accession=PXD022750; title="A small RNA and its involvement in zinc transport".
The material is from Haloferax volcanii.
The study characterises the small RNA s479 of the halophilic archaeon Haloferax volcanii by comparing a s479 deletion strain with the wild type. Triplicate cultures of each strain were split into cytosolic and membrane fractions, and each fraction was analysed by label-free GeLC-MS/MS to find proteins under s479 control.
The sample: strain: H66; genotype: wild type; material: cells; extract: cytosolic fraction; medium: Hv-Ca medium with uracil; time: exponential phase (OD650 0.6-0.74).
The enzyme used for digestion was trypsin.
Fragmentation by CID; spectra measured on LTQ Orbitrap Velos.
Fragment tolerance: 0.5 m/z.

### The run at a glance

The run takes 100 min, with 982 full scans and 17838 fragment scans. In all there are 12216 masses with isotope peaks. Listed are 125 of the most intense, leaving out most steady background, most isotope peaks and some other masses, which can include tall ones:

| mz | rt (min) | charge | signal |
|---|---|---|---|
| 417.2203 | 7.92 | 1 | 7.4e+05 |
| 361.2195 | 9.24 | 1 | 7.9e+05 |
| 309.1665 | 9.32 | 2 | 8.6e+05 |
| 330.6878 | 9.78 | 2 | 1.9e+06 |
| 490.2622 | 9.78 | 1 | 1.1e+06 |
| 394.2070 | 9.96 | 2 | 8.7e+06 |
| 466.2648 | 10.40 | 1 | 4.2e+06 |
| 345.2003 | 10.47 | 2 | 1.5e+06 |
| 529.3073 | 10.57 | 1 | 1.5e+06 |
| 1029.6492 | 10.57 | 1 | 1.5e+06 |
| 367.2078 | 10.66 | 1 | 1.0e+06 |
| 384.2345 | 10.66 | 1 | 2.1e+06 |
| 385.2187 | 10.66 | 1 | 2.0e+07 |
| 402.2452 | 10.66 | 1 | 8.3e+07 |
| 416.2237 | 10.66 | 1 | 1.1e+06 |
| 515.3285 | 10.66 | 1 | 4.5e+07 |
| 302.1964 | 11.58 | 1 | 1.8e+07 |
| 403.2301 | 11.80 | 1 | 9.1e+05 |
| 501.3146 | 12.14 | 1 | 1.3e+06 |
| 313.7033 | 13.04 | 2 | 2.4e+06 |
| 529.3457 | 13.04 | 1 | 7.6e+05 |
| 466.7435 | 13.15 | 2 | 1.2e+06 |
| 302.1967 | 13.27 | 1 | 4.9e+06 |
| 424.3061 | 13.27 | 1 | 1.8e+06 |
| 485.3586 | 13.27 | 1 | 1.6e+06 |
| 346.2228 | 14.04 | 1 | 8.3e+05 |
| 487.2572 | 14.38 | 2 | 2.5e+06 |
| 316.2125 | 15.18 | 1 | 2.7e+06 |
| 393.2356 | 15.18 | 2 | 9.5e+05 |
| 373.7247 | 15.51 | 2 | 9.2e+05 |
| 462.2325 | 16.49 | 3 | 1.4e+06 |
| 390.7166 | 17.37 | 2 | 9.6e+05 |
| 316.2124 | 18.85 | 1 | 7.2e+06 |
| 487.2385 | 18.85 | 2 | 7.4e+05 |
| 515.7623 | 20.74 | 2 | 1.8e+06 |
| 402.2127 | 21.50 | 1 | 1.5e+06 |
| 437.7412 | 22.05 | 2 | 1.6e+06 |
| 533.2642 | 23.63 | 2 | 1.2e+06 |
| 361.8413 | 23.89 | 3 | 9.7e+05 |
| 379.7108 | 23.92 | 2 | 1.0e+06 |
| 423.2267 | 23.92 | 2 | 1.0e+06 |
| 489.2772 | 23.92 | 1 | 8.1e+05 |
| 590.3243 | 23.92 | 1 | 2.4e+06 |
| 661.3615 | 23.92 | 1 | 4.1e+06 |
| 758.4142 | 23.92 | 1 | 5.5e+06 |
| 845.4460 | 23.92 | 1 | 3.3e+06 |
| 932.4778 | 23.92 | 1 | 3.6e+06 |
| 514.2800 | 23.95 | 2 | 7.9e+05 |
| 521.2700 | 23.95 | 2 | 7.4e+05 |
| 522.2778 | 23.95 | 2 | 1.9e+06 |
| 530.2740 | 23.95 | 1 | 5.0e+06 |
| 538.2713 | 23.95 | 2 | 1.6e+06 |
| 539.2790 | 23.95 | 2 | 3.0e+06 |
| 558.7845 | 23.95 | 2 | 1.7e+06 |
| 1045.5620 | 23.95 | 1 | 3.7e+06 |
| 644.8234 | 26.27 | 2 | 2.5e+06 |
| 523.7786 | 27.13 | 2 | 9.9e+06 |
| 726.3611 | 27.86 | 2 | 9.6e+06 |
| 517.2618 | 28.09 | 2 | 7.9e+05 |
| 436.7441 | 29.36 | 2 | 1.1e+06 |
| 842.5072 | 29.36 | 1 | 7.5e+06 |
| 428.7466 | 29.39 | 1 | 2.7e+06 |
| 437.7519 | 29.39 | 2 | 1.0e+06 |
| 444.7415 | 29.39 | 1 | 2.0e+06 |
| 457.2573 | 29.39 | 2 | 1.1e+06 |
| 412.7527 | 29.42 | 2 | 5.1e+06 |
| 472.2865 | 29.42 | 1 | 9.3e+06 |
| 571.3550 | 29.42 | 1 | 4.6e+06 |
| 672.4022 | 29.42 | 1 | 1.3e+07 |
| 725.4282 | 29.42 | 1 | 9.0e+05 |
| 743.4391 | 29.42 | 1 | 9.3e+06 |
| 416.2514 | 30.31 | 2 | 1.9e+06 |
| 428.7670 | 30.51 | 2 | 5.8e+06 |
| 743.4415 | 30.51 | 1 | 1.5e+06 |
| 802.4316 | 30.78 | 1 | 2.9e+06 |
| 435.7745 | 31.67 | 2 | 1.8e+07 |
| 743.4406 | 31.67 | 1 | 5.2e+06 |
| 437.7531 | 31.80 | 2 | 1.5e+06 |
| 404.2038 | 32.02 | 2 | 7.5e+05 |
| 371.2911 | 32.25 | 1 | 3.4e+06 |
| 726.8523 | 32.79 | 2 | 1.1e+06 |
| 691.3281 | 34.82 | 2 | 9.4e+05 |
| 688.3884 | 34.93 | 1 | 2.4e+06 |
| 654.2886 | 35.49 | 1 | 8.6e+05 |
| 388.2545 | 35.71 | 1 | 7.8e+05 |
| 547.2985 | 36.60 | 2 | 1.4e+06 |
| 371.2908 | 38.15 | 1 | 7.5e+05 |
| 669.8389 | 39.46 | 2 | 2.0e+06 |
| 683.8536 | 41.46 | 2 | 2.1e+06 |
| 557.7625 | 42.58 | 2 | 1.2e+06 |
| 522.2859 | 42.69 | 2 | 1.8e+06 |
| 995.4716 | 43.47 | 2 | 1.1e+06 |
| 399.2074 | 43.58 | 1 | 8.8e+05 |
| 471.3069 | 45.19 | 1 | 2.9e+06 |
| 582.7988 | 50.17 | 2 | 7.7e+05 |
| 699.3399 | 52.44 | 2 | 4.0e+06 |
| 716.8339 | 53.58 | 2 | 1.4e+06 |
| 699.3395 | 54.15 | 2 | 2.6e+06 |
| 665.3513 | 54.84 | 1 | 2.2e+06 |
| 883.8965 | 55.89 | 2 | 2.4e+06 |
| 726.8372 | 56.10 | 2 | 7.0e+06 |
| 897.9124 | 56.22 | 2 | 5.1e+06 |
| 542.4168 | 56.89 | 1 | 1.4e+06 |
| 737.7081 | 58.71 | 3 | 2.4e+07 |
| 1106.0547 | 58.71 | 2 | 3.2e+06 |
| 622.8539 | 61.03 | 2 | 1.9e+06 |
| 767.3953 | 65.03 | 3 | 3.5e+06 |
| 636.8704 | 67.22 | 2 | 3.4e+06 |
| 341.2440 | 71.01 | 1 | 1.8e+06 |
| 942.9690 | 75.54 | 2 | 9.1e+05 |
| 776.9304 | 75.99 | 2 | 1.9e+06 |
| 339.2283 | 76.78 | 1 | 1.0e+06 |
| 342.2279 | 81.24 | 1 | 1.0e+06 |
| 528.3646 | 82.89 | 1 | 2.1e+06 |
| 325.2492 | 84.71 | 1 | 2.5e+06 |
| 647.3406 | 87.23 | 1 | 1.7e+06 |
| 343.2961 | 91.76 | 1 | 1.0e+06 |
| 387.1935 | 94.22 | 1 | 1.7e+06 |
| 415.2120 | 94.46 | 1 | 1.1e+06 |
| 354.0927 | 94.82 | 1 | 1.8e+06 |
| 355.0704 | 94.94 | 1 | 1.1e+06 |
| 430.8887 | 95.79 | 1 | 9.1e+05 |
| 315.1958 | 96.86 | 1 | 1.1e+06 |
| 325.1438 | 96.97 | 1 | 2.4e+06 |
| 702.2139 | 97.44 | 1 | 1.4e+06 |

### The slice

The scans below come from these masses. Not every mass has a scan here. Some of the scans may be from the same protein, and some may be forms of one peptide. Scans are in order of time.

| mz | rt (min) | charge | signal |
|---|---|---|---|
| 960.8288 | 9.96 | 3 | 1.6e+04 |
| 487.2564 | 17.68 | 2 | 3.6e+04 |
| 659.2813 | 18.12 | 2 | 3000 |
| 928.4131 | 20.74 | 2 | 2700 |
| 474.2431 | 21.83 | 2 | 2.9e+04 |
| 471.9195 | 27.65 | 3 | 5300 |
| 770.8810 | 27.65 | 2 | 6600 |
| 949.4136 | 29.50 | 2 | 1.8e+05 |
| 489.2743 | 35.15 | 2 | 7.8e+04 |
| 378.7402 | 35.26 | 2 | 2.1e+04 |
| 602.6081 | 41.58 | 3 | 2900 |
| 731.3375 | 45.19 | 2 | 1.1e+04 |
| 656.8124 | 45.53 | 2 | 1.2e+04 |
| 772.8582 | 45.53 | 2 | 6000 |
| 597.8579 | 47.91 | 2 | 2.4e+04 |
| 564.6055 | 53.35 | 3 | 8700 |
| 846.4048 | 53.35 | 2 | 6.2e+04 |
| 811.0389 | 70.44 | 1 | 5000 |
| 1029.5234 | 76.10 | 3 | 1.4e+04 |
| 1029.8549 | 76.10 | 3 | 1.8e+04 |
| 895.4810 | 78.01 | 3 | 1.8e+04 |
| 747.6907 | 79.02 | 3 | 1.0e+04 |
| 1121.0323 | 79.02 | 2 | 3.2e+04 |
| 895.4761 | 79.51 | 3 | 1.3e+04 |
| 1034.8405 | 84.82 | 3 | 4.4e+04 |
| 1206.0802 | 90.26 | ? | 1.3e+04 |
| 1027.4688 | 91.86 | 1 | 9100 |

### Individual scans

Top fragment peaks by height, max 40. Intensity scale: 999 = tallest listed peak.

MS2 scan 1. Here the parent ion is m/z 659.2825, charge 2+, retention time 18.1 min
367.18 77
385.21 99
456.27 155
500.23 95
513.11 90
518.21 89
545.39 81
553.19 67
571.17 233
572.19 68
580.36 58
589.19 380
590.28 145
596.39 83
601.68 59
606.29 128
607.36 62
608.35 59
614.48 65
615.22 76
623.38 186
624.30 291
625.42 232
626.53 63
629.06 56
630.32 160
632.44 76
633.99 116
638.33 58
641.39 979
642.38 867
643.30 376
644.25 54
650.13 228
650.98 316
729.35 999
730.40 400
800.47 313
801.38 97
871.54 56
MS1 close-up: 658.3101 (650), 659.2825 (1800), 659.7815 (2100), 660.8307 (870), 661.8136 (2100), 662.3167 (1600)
Peak assignments: 500.23 [b5-H2O], 518.21 [b5], 571.17 [b6-H2O], 572.19 [b6-H2O iso1], 589.19 [b6], 590.28 [b6 iso1], 615.22 [y6-NH3], 632.44 [y6], 650.13 [precursor-H2O(2+)], 729.35 [y7], 730.40 [y7 iso1], 800.47 [y8], 801.38 [y8 iso1], 871.54 [y9]
Plausible peptides:
- TDDDAAPADAEAR: 0.90
Source protein: Acyltransferase (JK351_09800, A0A8T5C0X3)

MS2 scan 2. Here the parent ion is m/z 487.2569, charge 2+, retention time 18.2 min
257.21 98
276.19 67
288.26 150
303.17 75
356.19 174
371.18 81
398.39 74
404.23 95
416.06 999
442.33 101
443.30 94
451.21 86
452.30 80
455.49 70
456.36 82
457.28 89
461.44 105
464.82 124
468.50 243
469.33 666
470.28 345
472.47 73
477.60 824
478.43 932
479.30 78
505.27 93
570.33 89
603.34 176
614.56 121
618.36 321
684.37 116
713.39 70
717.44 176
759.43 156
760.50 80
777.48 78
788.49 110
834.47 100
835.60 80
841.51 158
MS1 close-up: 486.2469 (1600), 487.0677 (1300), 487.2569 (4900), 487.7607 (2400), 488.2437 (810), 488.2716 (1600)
Peak assignments: 257.21 [b3], 356.19 [b4], 404.23 [y4], 451.21 [b5-H2O], 469.33 [b5], 478.43 [precursor-H2O(2+)], 505.27 [y5], 570.33 [b6], 618.36 [y6], 684.37 [b8], 717.44 [y7], 788.49 [y8], 841.51 [y9-H2O]
Plausible peptides:
- NAAVITGGDR: 0.99
Source protein: AAA family ATPase (FQA18_00705, A0A558GFI9)

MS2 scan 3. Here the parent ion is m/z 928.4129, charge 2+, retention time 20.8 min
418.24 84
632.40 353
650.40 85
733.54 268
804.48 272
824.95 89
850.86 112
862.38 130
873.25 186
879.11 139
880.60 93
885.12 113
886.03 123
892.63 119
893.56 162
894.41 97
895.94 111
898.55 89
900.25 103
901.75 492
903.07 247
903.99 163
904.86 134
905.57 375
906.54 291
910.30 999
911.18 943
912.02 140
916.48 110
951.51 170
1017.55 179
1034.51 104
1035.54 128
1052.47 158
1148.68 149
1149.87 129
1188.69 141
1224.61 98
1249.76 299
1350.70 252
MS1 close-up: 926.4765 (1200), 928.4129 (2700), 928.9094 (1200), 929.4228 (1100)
Peak assignments: 418.24 [y3], 632.40 [y5], 733.54 [y6], 804.48 [y7], 885.12 [y16(2+)], 905.57 [y8], 951.51 [b9], 1017.55 [y9-NH3], 1034.51 [y9 or b10-H2O], 1035.54 [b10-NH3], 1052.47 [b10], 1148.68 [y10], 1149.87 [y10 iso1], 1224.61 [b12], 1249.76 [y11], 1350.70 [y12]
Plausible peptides:
- STESTTTNETATDVDQR: 0.99
Source protein: ABC transporter permease (JK351_11670, A0A8T5CD06)

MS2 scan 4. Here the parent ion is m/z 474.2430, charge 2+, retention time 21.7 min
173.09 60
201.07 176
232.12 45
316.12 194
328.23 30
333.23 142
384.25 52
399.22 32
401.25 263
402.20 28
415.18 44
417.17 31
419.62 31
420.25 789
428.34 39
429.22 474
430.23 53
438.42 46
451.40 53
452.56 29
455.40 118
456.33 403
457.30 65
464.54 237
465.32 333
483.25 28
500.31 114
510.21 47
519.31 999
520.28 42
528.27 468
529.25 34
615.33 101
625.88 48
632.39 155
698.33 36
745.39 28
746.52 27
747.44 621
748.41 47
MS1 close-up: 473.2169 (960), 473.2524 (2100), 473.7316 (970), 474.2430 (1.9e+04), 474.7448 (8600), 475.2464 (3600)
Peak assignments: 173.09 [a2], 201.07 [b2], 232.12 [y2], 316.12 [b3], 333.23 [y3], 401.25 [a4], 420.25 [y4], 429.22 [b4], 430.23 [b4 iso1], 465.32 [precursor-H2O(2+)], 500.31 [a5], 510.21 [b5-H2O], 519.31 [y5], 520.28 [y5 iso1], 528.27 [b5], 529.25 [b5 iso1], 615.33 [b6], 632.39 [y6], 698.33 [b7-H2O], 745.39 [a8], 747.44 [y7], 748.41 [y7 iso1]
Plausible peptides:
- AEDIVSTGR: 0.99
Source protein: AAA family ATPase (FQA18_00705, A0A558GFI9)

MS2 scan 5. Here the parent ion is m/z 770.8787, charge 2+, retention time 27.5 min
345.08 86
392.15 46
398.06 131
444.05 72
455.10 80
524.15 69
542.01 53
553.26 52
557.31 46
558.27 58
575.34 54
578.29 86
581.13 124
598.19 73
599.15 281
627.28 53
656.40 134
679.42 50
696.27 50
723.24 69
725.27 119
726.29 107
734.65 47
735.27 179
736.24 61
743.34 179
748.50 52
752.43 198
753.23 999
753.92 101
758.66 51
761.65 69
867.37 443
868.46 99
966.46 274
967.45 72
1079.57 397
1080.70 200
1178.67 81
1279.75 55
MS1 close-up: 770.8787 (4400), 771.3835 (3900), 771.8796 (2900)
Peak assignments: 345.08 [b3-H2O], 392.15 [y4], 444.05 [b4-H2O], 557.31 [b5-H2O], 558.27 [b5-NH3], 575.34 [b5], 578.29 [y6], 656.40 [b6-H2O], 679.42 [y7], 748.50 [y8-H2O], 867.37 [y9], 868.46 [y9 iso1], 966.46 [y10], 967.45 [y10 iso1], 1079.57 [y11], 1080.70 [y11 iso1], 1178.67 [y12], 1279.75 [y13]
Plausible peptides:
- M(ox)NTVLVTSTGESTGK: 0.99
Source protein: AAA family ATPase (FQA18_00705, A0A558GFI9)

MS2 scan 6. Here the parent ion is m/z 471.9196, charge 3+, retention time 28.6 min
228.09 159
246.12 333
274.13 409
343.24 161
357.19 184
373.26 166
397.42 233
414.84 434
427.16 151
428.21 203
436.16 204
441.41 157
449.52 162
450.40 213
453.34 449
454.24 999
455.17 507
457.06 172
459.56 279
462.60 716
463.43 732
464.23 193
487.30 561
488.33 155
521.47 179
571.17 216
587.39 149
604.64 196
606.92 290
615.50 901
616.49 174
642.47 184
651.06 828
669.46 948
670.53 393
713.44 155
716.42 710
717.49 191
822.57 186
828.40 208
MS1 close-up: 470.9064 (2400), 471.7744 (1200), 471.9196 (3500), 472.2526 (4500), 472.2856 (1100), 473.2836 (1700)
Peak assignments: 274.13 [y2], 357.19 [b7(2+)], 373.26 [y3], 414.84 [b8(2+)], 487.30 [y4], 488.33 [y4 iso1], 521.47 [b10(2+)], 571.17 [b11(2+)], 615.50 [y11(2+)], 651.06 [y12(2+)], 713.44 [b7], 828.40 [b8]
Plausible peptides:
- IADREGADVNVVR: 0.99
Source protein: HD domain-containing protein (FQA18_16335, A0A558G785)

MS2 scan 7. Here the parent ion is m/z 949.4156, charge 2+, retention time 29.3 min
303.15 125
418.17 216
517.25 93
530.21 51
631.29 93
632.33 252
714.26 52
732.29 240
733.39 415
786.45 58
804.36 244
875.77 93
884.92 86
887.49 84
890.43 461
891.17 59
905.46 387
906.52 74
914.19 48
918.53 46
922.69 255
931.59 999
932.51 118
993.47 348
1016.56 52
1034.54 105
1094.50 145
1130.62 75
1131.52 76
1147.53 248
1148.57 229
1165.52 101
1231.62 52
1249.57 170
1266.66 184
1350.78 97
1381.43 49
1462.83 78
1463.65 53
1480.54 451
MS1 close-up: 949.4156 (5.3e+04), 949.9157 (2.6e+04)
Against scan 3, this peptide measures about 42.01 Da heavier. Recurring here: scan 3's y5, y6, y7, y8, y10, y11, y12 and y16(2+). Moved by the same mass: that scan's b9 to 993.47, b10 to 1094.50, b12 to 1266.66.
Peak assignments: 303.15 [y2], 418.17 [y3], 517.25 [y4], 530.21 [b5-H2O], 631.29 [b6-H2O], 632.33 [y5], 732.29 [b7-H2O], 733.39 [y6], 786.45 [y7-H2O], 804.36 [y7], 884.92 [y16(2+)], 887.49 [y8-H2O], 905.46 [y8], 906.52 [y8 iso1], 993.47 [b9], 1016.56 [y9-H2O], 1034.54 [y9], 1094.50 [b10], 1130.62 [y10-H2O], 1131.52 [y10-NH3], 1147.53 [b11-H2O], 1148.57 [y10], 1165.52 [b11], 1231.62 [y11-H2O], 1249.57 [y11], 1266.66 [b12], 1350.78 [y12], 1462.83 [b14-H2O], 1480.54 [b14]
Plausible peptides:
- (ac)-STESTTTNETATDVDQR: 0.99
Source protein: ABC transporter permease (JK351_11670, A0A8T5CD06)

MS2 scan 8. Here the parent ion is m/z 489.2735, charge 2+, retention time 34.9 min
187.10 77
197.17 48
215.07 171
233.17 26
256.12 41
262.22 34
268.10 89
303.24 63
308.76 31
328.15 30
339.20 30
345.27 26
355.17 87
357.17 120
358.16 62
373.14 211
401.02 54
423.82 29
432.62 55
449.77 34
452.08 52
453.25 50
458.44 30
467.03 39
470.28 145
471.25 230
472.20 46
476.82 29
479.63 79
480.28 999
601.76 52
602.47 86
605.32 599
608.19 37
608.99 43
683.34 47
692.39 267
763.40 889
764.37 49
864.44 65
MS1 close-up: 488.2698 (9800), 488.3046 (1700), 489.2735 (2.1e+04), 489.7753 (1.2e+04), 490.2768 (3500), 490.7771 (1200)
Peak assignments: 187.10 [a2], 197.17 [b2-H2O], 215.07 [b2], 262.22 [y2], 268.10 [b3-H2O], 303.24 [y5(2+)], 345.27 [a4], 355.17 [b4-H2O], 373.14 [b4], 470.28 [b5], 480.28 [precursor-H2O(2+)], 605.32 [y5], 692.39 [y6], 763.40 [y7], 764.37 [y7 iso1], 864.44 [y8]
Plausible peptides:
- LTASPFVSR: 0.99
Source protein: ABC transporter permease (JK351_11670, A0A8T5CD06)

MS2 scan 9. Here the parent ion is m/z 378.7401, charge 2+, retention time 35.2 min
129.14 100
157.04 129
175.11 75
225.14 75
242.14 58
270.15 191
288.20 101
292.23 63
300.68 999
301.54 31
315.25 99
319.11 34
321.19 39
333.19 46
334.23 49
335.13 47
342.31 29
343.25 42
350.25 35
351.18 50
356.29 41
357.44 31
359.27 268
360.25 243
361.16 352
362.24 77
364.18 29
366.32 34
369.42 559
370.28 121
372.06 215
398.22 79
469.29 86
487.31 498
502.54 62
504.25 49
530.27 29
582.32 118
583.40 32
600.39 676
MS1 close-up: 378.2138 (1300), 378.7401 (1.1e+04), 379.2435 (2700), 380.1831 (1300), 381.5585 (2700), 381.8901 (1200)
Peak assignments: 129.14 [a2], 157.04 [b2], 175.11 [y1], 242.14 [a3], 270.15 [b3], 288.20 [y2], 300.68 [y5(2+)], 342.31 [y3-NH3], 350.25 [y6(2+)], 359.27 [y3], 369.42 [precursor-H2O(2+)], 398.22 [b4], 469.29 [b5], 487.31 [y4], 582.32 [b6], 600.39 [y5]
Plausible peptides:
- GVLQALR: 0.99
Source protein: DUF7847 domain-containing protein (HVO_A0320, D4GQZ7)

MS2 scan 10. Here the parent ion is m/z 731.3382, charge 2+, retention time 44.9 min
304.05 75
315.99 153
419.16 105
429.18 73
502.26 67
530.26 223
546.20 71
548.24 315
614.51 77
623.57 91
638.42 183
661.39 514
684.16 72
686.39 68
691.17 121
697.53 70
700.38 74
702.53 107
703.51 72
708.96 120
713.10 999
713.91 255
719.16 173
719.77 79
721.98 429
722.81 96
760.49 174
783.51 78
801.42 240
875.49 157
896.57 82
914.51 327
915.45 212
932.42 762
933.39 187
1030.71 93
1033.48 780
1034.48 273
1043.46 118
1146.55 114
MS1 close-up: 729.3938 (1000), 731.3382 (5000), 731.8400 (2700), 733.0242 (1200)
Peak assignments: 304.05 [y2], 315.99 [b3], 419.16 [y3], 429.18 [b4], 502.26 [a5], 530.26 [b5], 548.24 [y4], 638.42 [y11(2+)], 661.39 [y5], 684.16 [b7-H2O], 721.98 [precursor-H2O(2+)], 760.49 [y6], 783.51 [b8-H2O], 801.42 [b8], 875.49 [y7], 914.51 [b9], 932.42 [y8], 933.39 [y8 iso1], 1033.48 [y9], 1034.48 [y9 iso1], 1043.46 [b10], 1146.55 [y10]
Plausible peptides:
- GEEITGDVLEDER: 0.99
Source protein: Ornithine carbamoyltransferase (argF, A0A8T5C211)

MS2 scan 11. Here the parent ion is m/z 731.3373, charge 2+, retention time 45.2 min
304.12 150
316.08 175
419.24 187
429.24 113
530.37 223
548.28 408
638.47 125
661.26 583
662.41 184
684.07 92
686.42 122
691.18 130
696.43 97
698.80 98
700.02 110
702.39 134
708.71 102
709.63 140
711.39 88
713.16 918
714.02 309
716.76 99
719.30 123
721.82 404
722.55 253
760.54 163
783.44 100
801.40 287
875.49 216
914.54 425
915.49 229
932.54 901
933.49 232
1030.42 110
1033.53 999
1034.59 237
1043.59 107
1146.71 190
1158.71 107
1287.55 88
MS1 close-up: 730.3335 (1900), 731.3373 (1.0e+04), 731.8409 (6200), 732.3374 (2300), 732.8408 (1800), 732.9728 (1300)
The same precursor as scan 10 and at about the same time. Shared peaks include scan 10's y4, y5, y6, y7, y8, y9, y10 and y11(2+).
Peak assignments: 304.12 [y2], 316.08 [b3], 419.24 [y3], 429.24 [b4], 530.37 [b5], 548.28 [y4], 638.47 [y11(2+)], 661.26 [y5], 662.41 [y5 iso1], 702.39 [b7], 722.55 [precursor-H2O(2+)], 760.54 [y6], 783.44 [b8-H2O], 801.40 [b8], 875.49 [y7], 914.54 [b9], 932.54 [y8], 933.49 [y8 iso1], 1033.53 [y9], 1034.59 [y9 iso1], 1043.59 [b10], 1146.71 [y10], 1158.71 [b11], 1287.55 [b12]
Plausible peptides:
- GEEITGDVLEDER: 0.99
Source protein: Ornithine carbamoyltransferase (argF, A0A8T5C211)

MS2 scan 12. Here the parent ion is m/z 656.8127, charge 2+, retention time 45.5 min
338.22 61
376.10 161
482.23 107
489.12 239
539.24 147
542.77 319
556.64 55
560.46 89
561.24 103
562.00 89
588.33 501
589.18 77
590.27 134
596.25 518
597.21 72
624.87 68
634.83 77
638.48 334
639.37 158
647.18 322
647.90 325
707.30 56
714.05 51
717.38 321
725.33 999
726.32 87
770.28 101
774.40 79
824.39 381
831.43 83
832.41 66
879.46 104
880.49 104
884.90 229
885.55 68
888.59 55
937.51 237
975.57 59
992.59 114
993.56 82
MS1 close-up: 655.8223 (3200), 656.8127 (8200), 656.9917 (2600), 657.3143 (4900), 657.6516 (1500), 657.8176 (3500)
Peak assignments: 338.22 [y2], 376.10 [b3], 482.23 [y4], 489.12 [b4], 539.24 [y5], 542.77 [y10(2+)], 588.33 [b5], 589.18 [b5 iso1], 590.27 [y11-H2O(2+)], 596.25 [y6], 597.21 [y6 iso1], 647.90 [precursor-H2O(2+)], 707.30 [y7-H2O], 717.38 [b6], 725.33 [y7], 726.32 [y7 iso1], 774.40 [b7], 824.39 [y8], 831.43 [b8], 888.59 [b9], 937.51 [y9], 975.57 [b10]
Plausible peptides:
- DLM(ox)LVEGGGSYR: 0.99
Source protein: AAA family ATPase (FQA18_00705, A0A558GFI9)

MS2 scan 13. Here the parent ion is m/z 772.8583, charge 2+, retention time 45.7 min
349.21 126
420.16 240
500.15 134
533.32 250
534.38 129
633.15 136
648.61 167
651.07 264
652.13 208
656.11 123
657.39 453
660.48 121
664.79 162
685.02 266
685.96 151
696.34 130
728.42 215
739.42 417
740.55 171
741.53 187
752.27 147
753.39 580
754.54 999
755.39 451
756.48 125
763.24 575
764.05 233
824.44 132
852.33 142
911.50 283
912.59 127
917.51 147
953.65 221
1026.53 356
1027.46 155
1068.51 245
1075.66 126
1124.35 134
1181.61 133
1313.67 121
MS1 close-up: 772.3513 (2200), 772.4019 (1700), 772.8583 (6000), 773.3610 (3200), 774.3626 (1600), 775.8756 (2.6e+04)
Peak assignments: 664.79 [y11(2+)], 739.42 [y6], 740.55 [y6 iso1], 852.33 [y7], 953.65 [y8], 1068.51 [y9], 1181.61 [y10]
Plausible peptides:
- SEM(ox)LDTLSQDYVK: 0.95
Source protein: ABC transporter permease (FQA18_12410, A0A6C0V212)

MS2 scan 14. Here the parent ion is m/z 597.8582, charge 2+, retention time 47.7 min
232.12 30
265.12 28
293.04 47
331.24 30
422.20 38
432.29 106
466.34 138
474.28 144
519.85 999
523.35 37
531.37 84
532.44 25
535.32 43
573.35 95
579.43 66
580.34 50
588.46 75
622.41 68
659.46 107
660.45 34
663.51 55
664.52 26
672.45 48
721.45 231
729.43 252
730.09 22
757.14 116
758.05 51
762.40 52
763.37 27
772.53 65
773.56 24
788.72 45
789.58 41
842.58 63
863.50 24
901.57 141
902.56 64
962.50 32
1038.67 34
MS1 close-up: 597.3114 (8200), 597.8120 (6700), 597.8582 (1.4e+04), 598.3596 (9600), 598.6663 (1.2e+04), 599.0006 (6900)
Peak assignments: 466.34 [b5], 474.28 [y4], 519.85 [y10(2+)], 523.35 [b6], 573.35 [y5], 622.41 [b7], 672.45 [y6], 721.45 [b8], 729.43 [y7], 842.58 [y8], 901.57 [b10-H2O], 1038.67 [y10]
Plausible peptides:
- GVPVLGVVPTEK: 0.99
Source protein: AAA family ATPase (FQA18_00705, A0A558GFI9)

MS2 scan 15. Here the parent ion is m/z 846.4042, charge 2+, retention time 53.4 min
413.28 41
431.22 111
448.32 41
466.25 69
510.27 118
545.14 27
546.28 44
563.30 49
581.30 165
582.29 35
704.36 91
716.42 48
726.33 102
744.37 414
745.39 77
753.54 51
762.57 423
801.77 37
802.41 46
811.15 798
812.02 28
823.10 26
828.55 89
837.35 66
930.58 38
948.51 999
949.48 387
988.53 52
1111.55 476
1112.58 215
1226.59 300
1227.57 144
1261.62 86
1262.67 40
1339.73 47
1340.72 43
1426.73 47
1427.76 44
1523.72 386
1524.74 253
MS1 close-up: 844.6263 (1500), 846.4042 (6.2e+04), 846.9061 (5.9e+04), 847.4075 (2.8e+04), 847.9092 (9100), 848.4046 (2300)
Peak assignments: 413.28 [y4-H2O], 431.22 [y4], 448.32 [b5-H2O], 466.25 [b5], 546.28 [y5], 563.30 [b6-H2O], 581.30 [b6], 582.29 [b6 iso1], 704.36 [y7], 716.42 [a7], 726.33 [b7-H2O], 744.37 [b7], 745.39 [b7 iso1], 753.54 [y14-H2O(2+)], 762.57 [y14(2+)], 811.15 [y15(2+)], 837.35 [precursor-H2O(2+)], 930.58 [y9-H2O], 948.51 [y9], 949.48 [y9 iso1], 988.53 [b9], 1111.55 [y10], 1112.58 [y10 iso1], 1226.59 [y11], 1227.57 [y11 iso1], 1261.62 [b12], 1262.67 [b12 iso1], 1339.73 [y12], 1340.72 [y12 iso1], 1426.73 [y13], 1427.76 [y13 iso1], 1523.72 [y14], 1524.74 [y14 iso1]
Plausible peptides:
- APPSLDYPFGTDGQAR: 0.99
Source protein: ABC transporter permease (JK351_11670, A0A8T5CD06)

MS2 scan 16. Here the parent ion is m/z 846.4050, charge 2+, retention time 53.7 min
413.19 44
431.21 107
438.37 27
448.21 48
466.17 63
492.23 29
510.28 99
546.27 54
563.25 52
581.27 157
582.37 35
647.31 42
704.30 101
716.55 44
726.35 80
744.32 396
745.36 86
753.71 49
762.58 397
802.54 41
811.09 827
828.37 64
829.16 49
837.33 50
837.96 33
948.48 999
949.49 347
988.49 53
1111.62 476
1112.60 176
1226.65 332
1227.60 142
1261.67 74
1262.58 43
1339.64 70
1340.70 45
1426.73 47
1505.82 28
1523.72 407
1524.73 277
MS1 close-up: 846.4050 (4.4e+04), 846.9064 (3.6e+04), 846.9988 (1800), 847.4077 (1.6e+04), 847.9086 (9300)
The same precursor as scan 15 and at about the same time. The peaks in common include that scan's y9, y10, y11, y12, y13, y14, y14(2+) and y15(2+).
Peak assignments: 413.19 [y4-H2O], 431.21 [y4], 438.37 [a5], 448.21 [b5-H2O], 546.27 [y5], 563.25 [b6-H2O], 581.27 [b6], 582.37 [b6 iso1], 647.31 [y6], 704.30 [y7], 726.35 [b7-H2O], 744.32 [b7], 745.36 [b7 iso1], 762.58 [y14(2+)], 811.09 [y15(2+)], 837.33 [precursor-H2O(2+)], 948.48 [y9], 949.49 [y9 iso1], 988.49 [b9], 1111.62 [y10], 1112.60 [y10 iso1], 1226.65 [y11], 1227.60 [y11 iso1], 1261.67 [b12], 1262.58 [b12 iso1], 1339.64 [y12], 1340.70 [y12 iso1], 1426.73 [y13], 1505.82 [y14-H2O], 1523.72 [y14], 1524.73 [y14 iso1]
Plausible peptides:
- APPSLDYPFGTDGQAR: 0.99
Source protein: ABC transporter permease (JK351_11670, A0A8T5CD06)

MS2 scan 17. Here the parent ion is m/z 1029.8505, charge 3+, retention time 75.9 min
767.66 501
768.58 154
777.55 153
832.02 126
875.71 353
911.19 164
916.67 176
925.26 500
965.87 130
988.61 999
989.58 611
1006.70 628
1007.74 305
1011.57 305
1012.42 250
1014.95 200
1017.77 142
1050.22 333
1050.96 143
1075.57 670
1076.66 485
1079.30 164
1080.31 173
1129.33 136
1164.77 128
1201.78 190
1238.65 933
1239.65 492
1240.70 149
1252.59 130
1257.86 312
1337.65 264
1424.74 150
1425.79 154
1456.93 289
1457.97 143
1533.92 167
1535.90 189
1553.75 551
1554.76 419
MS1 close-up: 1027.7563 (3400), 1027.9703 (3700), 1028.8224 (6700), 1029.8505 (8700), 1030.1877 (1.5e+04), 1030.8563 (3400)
Peak assignments: 767.66 [y14(2+)], 832.02 [y15(2+)], 875.71 [b15(2+)], 916.67 [b16-H2O(2+)], 925.26 [b16(2+)], 988.61 [y9], 989.58 [y9 iso1], 1050.96 [b18(2+)], 1075.57 [y10], 1076.66 [y10 iso1], 1238.65 [y11], 1239.65 [y11 iso1], 1252.59 [y22(2+)], 1337.65 [y12], 1425.79 [b12], 1533.92 [y14]
Plausible peptides:
- ELLDIDAEM(ox)HQ(deam)LEPVVYSPTFIQGAVR: 0.50
- ELLDIDAEM(ox)HQLEPVVYSPTFIQGAVR picked at isotope +1: 0.30
- something else: 0.20
Deamidation and a 13C precursor both add about 1 Da.
Source protein: AAA family ATPase (FQA18_00705, A0A558GFI9), if the peptide is right

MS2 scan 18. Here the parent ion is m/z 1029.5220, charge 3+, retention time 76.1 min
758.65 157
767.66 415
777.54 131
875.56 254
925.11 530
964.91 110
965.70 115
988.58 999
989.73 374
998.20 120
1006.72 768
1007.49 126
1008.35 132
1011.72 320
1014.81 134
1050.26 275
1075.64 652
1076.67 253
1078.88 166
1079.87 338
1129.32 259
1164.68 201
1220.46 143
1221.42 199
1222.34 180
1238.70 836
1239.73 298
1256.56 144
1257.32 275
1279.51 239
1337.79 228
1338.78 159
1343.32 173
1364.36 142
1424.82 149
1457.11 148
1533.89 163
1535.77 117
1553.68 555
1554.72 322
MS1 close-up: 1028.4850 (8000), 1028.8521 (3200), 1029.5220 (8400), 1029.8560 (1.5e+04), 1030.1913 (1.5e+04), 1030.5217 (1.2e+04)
Peak assignments: 758.65 [y14-H2O(2+)], 767.66 [y14(2+)], 777.54 [b13(2+)], 875.56 [b15(2+)], 925.11 [b16(2+)], 988.58 [y9], 989.73 [y9 iso1], 1006.72 [b17(2+)], 1050.26 [b18(2+)], 1075.64 [y10], 1076.67 [y10 iso1], 1238.70 [y11], 1239.73 [y11 iso1], 1279.51 [b22(2+)], 1337.79 [y12], 1338.78 [y12 iso1], 1343.32 [b23(2+)], 1424.82 [b12], 1457.11 [b26(2+)], 1533.89 [y14], 1535.77 [b13-H2O], 1553.68 [b13], 1554.72 [b13 iso1]
Plausible peptides:
- ELLDIDAEM(ox)HQLEPVVYSPTFIQGAVR: 0.90
Source protein: AAA family ATPase (FQA18_00705, A0A558GFI9)

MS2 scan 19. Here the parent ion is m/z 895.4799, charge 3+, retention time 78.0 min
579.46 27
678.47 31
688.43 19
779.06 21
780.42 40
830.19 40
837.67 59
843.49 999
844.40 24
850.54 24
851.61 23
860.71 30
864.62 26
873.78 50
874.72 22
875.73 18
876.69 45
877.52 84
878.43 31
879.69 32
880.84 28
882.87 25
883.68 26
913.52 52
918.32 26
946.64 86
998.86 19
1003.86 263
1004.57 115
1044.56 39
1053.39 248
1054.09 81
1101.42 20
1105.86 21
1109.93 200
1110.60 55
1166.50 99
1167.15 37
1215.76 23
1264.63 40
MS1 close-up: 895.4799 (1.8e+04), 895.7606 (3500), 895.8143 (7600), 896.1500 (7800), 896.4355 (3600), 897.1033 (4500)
Peak assignments: 579.46 [b6], 678.47 [b7], 843.49 [y24(3+)], 850.54 [b9], 946.64 [y18(2+)], 1003.86 [y19(2+)], 1053.39 [y20(2+)], 1109.93 [y21(2+)], 1166.50 [y22(2+)], 1264.63 [y24(2+)]
Plausible peptides:
- GVPVLLVN(deam)GDTLSVTDRAEDIVSTGR: 0.85
- something else: 0.15
Source protein: AAA family ATPase (FQA18_00705, A0A558GFI9)

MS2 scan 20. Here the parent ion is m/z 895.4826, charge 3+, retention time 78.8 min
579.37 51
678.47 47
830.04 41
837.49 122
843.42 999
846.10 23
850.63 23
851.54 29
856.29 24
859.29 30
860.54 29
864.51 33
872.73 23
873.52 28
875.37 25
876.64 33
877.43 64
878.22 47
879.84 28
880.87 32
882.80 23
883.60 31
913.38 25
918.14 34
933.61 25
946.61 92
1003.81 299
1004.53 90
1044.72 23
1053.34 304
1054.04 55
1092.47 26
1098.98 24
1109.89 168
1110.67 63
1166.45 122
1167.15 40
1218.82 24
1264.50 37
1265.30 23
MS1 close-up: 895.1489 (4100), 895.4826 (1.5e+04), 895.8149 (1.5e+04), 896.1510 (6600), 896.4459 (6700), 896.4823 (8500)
Peak assignments: 579.37 [b6], 678.47 [b7], 843.42 [y24(3+)], 850.63 [b9], 918.14 [y17(2+)], 946.61 [y18(2+)], 1003.81 [y19(2+)], 1053.34 [y20(2+)], 1109.89 [y21(2+)], 1166.45 [y22(2+)]
Plausible peptides:
- GVPVLLVN(deam)GDTLSVTDRAEDIVSTGR: 0.45
- GVPVLLVNGDTLSVTDRAEDIVSTGR picked at isotope +1: 0.45
Deamidation and a 13C precursor both add about 1 Da.
Source protein: AAA family ATPase (FQA18_00705, A0A558GFI9)

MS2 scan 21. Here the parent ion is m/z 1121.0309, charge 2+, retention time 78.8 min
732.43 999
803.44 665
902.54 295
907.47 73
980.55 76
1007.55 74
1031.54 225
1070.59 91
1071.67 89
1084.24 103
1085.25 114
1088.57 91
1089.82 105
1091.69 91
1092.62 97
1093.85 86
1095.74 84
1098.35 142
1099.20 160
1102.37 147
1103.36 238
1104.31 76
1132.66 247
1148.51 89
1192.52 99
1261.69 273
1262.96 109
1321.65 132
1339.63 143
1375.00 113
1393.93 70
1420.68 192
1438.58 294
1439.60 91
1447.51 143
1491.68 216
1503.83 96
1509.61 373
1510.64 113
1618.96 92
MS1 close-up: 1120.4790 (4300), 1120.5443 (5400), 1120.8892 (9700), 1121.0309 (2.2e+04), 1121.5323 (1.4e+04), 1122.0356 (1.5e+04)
Peak assignments: 732.43 [y6], 803.44 [y7], 902.54 [y8], 980.55 [b9], 1031.54 [y9], 1132.66 [y10], 1192.52 [b11-H2O], 1261.69 [y11], 1321.65 [b12-H2O], 1339.63 [b12], 1420.68 [b13-H2O], 1438.58 [b13], 1439.60 [b13 iso1], 1491.68 [b14-H2O], 1503.83 [y13], 1509.61 [b14], 1510.64 [b14 iso1], 1618.96 [y14]
Plausible peptides:
- VSDSAYDELETEVAPFLEAR: 0.99
Source protein: AAA family ATPase (FQA18_00705, A0A558GFI9)

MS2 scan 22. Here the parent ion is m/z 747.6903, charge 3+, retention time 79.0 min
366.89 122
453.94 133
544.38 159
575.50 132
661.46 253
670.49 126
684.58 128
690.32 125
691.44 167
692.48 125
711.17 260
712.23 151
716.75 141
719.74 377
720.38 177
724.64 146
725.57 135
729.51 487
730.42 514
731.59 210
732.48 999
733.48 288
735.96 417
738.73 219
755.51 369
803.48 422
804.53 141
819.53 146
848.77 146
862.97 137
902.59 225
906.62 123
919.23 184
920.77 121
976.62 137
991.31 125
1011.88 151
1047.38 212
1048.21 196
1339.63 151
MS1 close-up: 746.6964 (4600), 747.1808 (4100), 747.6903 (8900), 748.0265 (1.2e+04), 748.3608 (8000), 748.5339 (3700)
The same neutral mass as scan 21, at another charge and at about the same time. The peaks in common include scan 21's b12, y6, y7 and y8.
Peak assignments: 366.89 [y6(2+)], 661.46 [b12-H2O(2+)], 670.49 [b12(2+)], 719.74 [b13(2+)], 732.48 [y6], 733.48 [y6 iso1], 755.51 [b14(2+)], 803.48 [y7], 804.53 [y7 iso1], 902.59 [y8], 1339.63 [b12]
Plausible peptides:
- VSDSAYDELETEVAPFLEAR: 0.60
- something else: 0.40
Source protein: AAA family ATPase (FQA18_00705, A0A558GFI9), if the peptide is right

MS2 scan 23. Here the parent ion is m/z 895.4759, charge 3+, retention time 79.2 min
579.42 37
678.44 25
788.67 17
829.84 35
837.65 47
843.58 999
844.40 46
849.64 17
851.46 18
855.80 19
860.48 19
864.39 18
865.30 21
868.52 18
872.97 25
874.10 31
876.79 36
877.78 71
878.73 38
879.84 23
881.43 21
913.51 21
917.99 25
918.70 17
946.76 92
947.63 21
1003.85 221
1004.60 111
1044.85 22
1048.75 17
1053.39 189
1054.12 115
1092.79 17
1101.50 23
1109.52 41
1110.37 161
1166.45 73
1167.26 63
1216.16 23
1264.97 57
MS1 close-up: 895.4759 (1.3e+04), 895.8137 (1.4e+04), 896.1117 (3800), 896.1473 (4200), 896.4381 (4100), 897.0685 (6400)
Same precursor as scan 19. Recurring here: scan 19's b6, b7, y18(2+), y19(2+), y20(2+), y21(2+), y24(2+) and y24(3+).
Peak assignments: 579.42 [b6], 678.44 [b7], 843.58 [y24(3+)], 917.99 [y17(2+)], 946.76 [y18(2+)], 1003.85 [y19(2+)], 1053.39 [y20(2+)], 1110.37 [y21(2+)], 1216.16 [y23(2+)], 1264.97 [y24(2+)]
Plausible peptides:
- GVPVLLVN(deam)GDTLSVTDRAEDIVSTGR: 0.80
- something else: 0.20
Source protein: AAA family ATPase (FQA18_00705, A0A558GFI9), if the peptide is right

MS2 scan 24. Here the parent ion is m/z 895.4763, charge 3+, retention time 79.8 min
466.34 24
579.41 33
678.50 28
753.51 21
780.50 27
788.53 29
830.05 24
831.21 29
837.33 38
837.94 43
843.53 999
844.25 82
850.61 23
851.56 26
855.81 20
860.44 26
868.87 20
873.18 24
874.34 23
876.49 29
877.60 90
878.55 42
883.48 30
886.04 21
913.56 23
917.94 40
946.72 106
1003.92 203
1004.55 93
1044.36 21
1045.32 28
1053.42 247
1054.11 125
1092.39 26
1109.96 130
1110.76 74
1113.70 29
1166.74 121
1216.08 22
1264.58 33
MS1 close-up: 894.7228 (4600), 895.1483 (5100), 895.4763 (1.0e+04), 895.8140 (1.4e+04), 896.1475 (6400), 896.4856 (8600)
The same precursor as scan 19, but 2 min later. Recurring here: scan 19's b7, b9, y18(2+), y19(2+), y20(2+), y21(2+), y22(2+) and y24(3+).
Peak assignments: 466.34 [b5], 579.41 [b6], 678.50 [b7], 753.51 [y14(2+)], 843.53 [y24(3+)], 850.61 [b9], 876.49 [y8], 917.94 [y17(2+)], 946.72 [y18(2+)], 1003.92 [y19(2+)], 1053.42 [y20(2+)], 1109.96 [y21(2+)], 1166.74 [y22(2+)], 1216.08 [y23(2+)]
Plausible peptides:
- GVPVLLVN(deam)GDTLSVTDRAEDIVSTGR: 0.85
- something else: 0.15
Source protein: AAA family ATPase (FQA18_00705, A0A558GFI9)

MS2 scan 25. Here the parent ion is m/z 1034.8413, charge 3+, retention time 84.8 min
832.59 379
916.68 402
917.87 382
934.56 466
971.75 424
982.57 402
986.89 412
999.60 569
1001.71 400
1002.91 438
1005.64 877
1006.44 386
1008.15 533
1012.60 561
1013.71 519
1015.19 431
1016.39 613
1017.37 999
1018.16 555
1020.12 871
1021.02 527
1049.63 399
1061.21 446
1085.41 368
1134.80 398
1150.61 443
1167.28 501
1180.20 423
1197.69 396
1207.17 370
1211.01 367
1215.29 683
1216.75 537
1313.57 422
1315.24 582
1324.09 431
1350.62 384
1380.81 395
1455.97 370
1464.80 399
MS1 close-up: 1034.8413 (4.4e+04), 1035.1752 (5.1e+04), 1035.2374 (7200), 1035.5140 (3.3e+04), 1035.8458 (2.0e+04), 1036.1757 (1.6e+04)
Peak assignments: 934.56 [y8], 1002.91 [y19(2+)], 1005.64 [y9], 1006.44 [y9 iso1], 1049.63 [b21(2+)], 1085.41 [b22(2+)], 1324.09 [y25(2+)], 1350.62 [b27(2+)], 1464.80 [b29(2+)]
Plausible peptides:
- DLAGVTVEELANELGADLATDAPTDAFVER: 0.60
- something else: 0.40
Source protein: AAA family ATPase (FQA18_00705, A0A558GFI9), if the peptide is right

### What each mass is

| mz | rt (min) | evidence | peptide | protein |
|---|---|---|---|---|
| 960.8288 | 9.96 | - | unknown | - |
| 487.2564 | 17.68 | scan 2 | NAAVITGGDR | AAA family ATPase (A0A558GFI9) |
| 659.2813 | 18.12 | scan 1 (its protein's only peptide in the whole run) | TDDDAAPADAEAR | Acyltransferase (A0A8T5C0X3) (rests on one peptide) |
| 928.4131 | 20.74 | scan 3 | STESTTTNETATDVDQR | ABC transporter permease (A0A8T5CD06) |
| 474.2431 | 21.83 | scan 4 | AEDIVSTGR | AAA family ATPase (A0A558GFI9) |
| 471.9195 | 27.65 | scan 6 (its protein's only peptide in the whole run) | IADREGADVNVVR | HD domain-containing protein (A0A558G785) (rests on one peptide) |
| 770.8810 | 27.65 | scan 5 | M(ox)NTVLVTSTGESTGK | AAA family ATPase (A0A558GFI9) |
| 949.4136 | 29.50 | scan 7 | (ac)-STESTTTNETATDVDQR | ABC transporter permease (A0A8T5CD06) |
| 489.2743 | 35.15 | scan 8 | LTASPFVSR | ABC transporter permease (A0A8T5CD06) |
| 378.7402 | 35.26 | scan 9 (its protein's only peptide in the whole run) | GVLQALR | DUF7847 domain-containing protein (D4GQZ7) (rests on one peptide) |
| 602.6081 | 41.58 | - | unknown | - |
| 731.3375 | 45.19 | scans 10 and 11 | GEEITGDVLEDER | argF |
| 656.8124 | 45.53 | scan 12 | DLM(ox)LVEGGGSYR | AAA family ATPase (A0A558GFI9) |
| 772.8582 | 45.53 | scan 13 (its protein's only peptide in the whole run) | SEM(ox)LDTLSQDYVK | ABC transporter permease (A0A6C0V212) (rests on one peptide) |
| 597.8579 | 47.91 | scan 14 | GVPVLGVVPTEK | AAA family ATPase (A0A558GFI9) |
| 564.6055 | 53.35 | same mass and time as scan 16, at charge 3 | APPSLDYPFGTDGQAR | ABC transporter permease (A0A8T5CD06) |
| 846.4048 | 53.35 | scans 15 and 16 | APPSLDYPFGTDGQAR | ABC transporter permease (A0A8T5CD06) |
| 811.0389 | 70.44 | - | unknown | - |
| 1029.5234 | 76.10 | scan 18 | ELLDIDAEM(ox)HQLEPVVYSPTFIQGAVR | AAA family ATPase (A0A558GFI9) |
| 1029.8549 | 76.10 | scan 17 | ELLDIDAEM(ox)HQ(deam)LEPVVYSPTFIQGAVR (only a guess) | AAA family ATPase (A0A558GFI9), if the peptide is right |
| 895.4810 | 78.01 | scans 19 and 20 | GVPVLLVN(deam)GDTLSVTDRAEDIVSTGR | AAA family ATPase (A0A558GFI9) |
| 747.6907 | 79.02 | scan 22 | VSDSAYDELETEVAPFLEAR (uncertain) | AAA family ATPase (A0A558GFI9), if the peptide is right |
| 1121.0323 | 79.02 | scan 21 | VSDSAYDELETEVAPFLEAR | AAA family ATPase (A0A558GFI9) |
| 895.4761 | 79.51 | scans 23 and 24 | GVPVLLVN(deam)GDTLSVTDRAEDIVSTGR | AAA family ATPase (A0A558GFI9) |
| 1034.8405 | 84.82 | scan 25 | DLAGVTVEELANELGADLATDAPTDAFVER (uncertain) | AAA family ATPase (A0A558GFI9), if the peptide is right |
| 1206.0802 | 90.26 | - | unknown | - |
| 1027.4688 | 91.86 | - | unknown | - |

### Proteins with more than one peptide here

- Scans 2, 4, 5, 12, 14, 18, 19, 20, 21 and 24: 8 peptides of AAA family ATPase (FQA18_00705, A0A558GFI9). These scans cover residues 1-15, 60-86, 110-121, 176-207, 257-266 and 302-327 of its 378 residues. Scans 17, 22, 23 and 25 may belong here too.
- Scans 3, 7, 8, 15 and 16: 3 peptides of ABC transporter permease (JK351_11670, A0A8T5CD06). These scans cover residues 2-18, 24-32 and 77-92 of its 311 residues.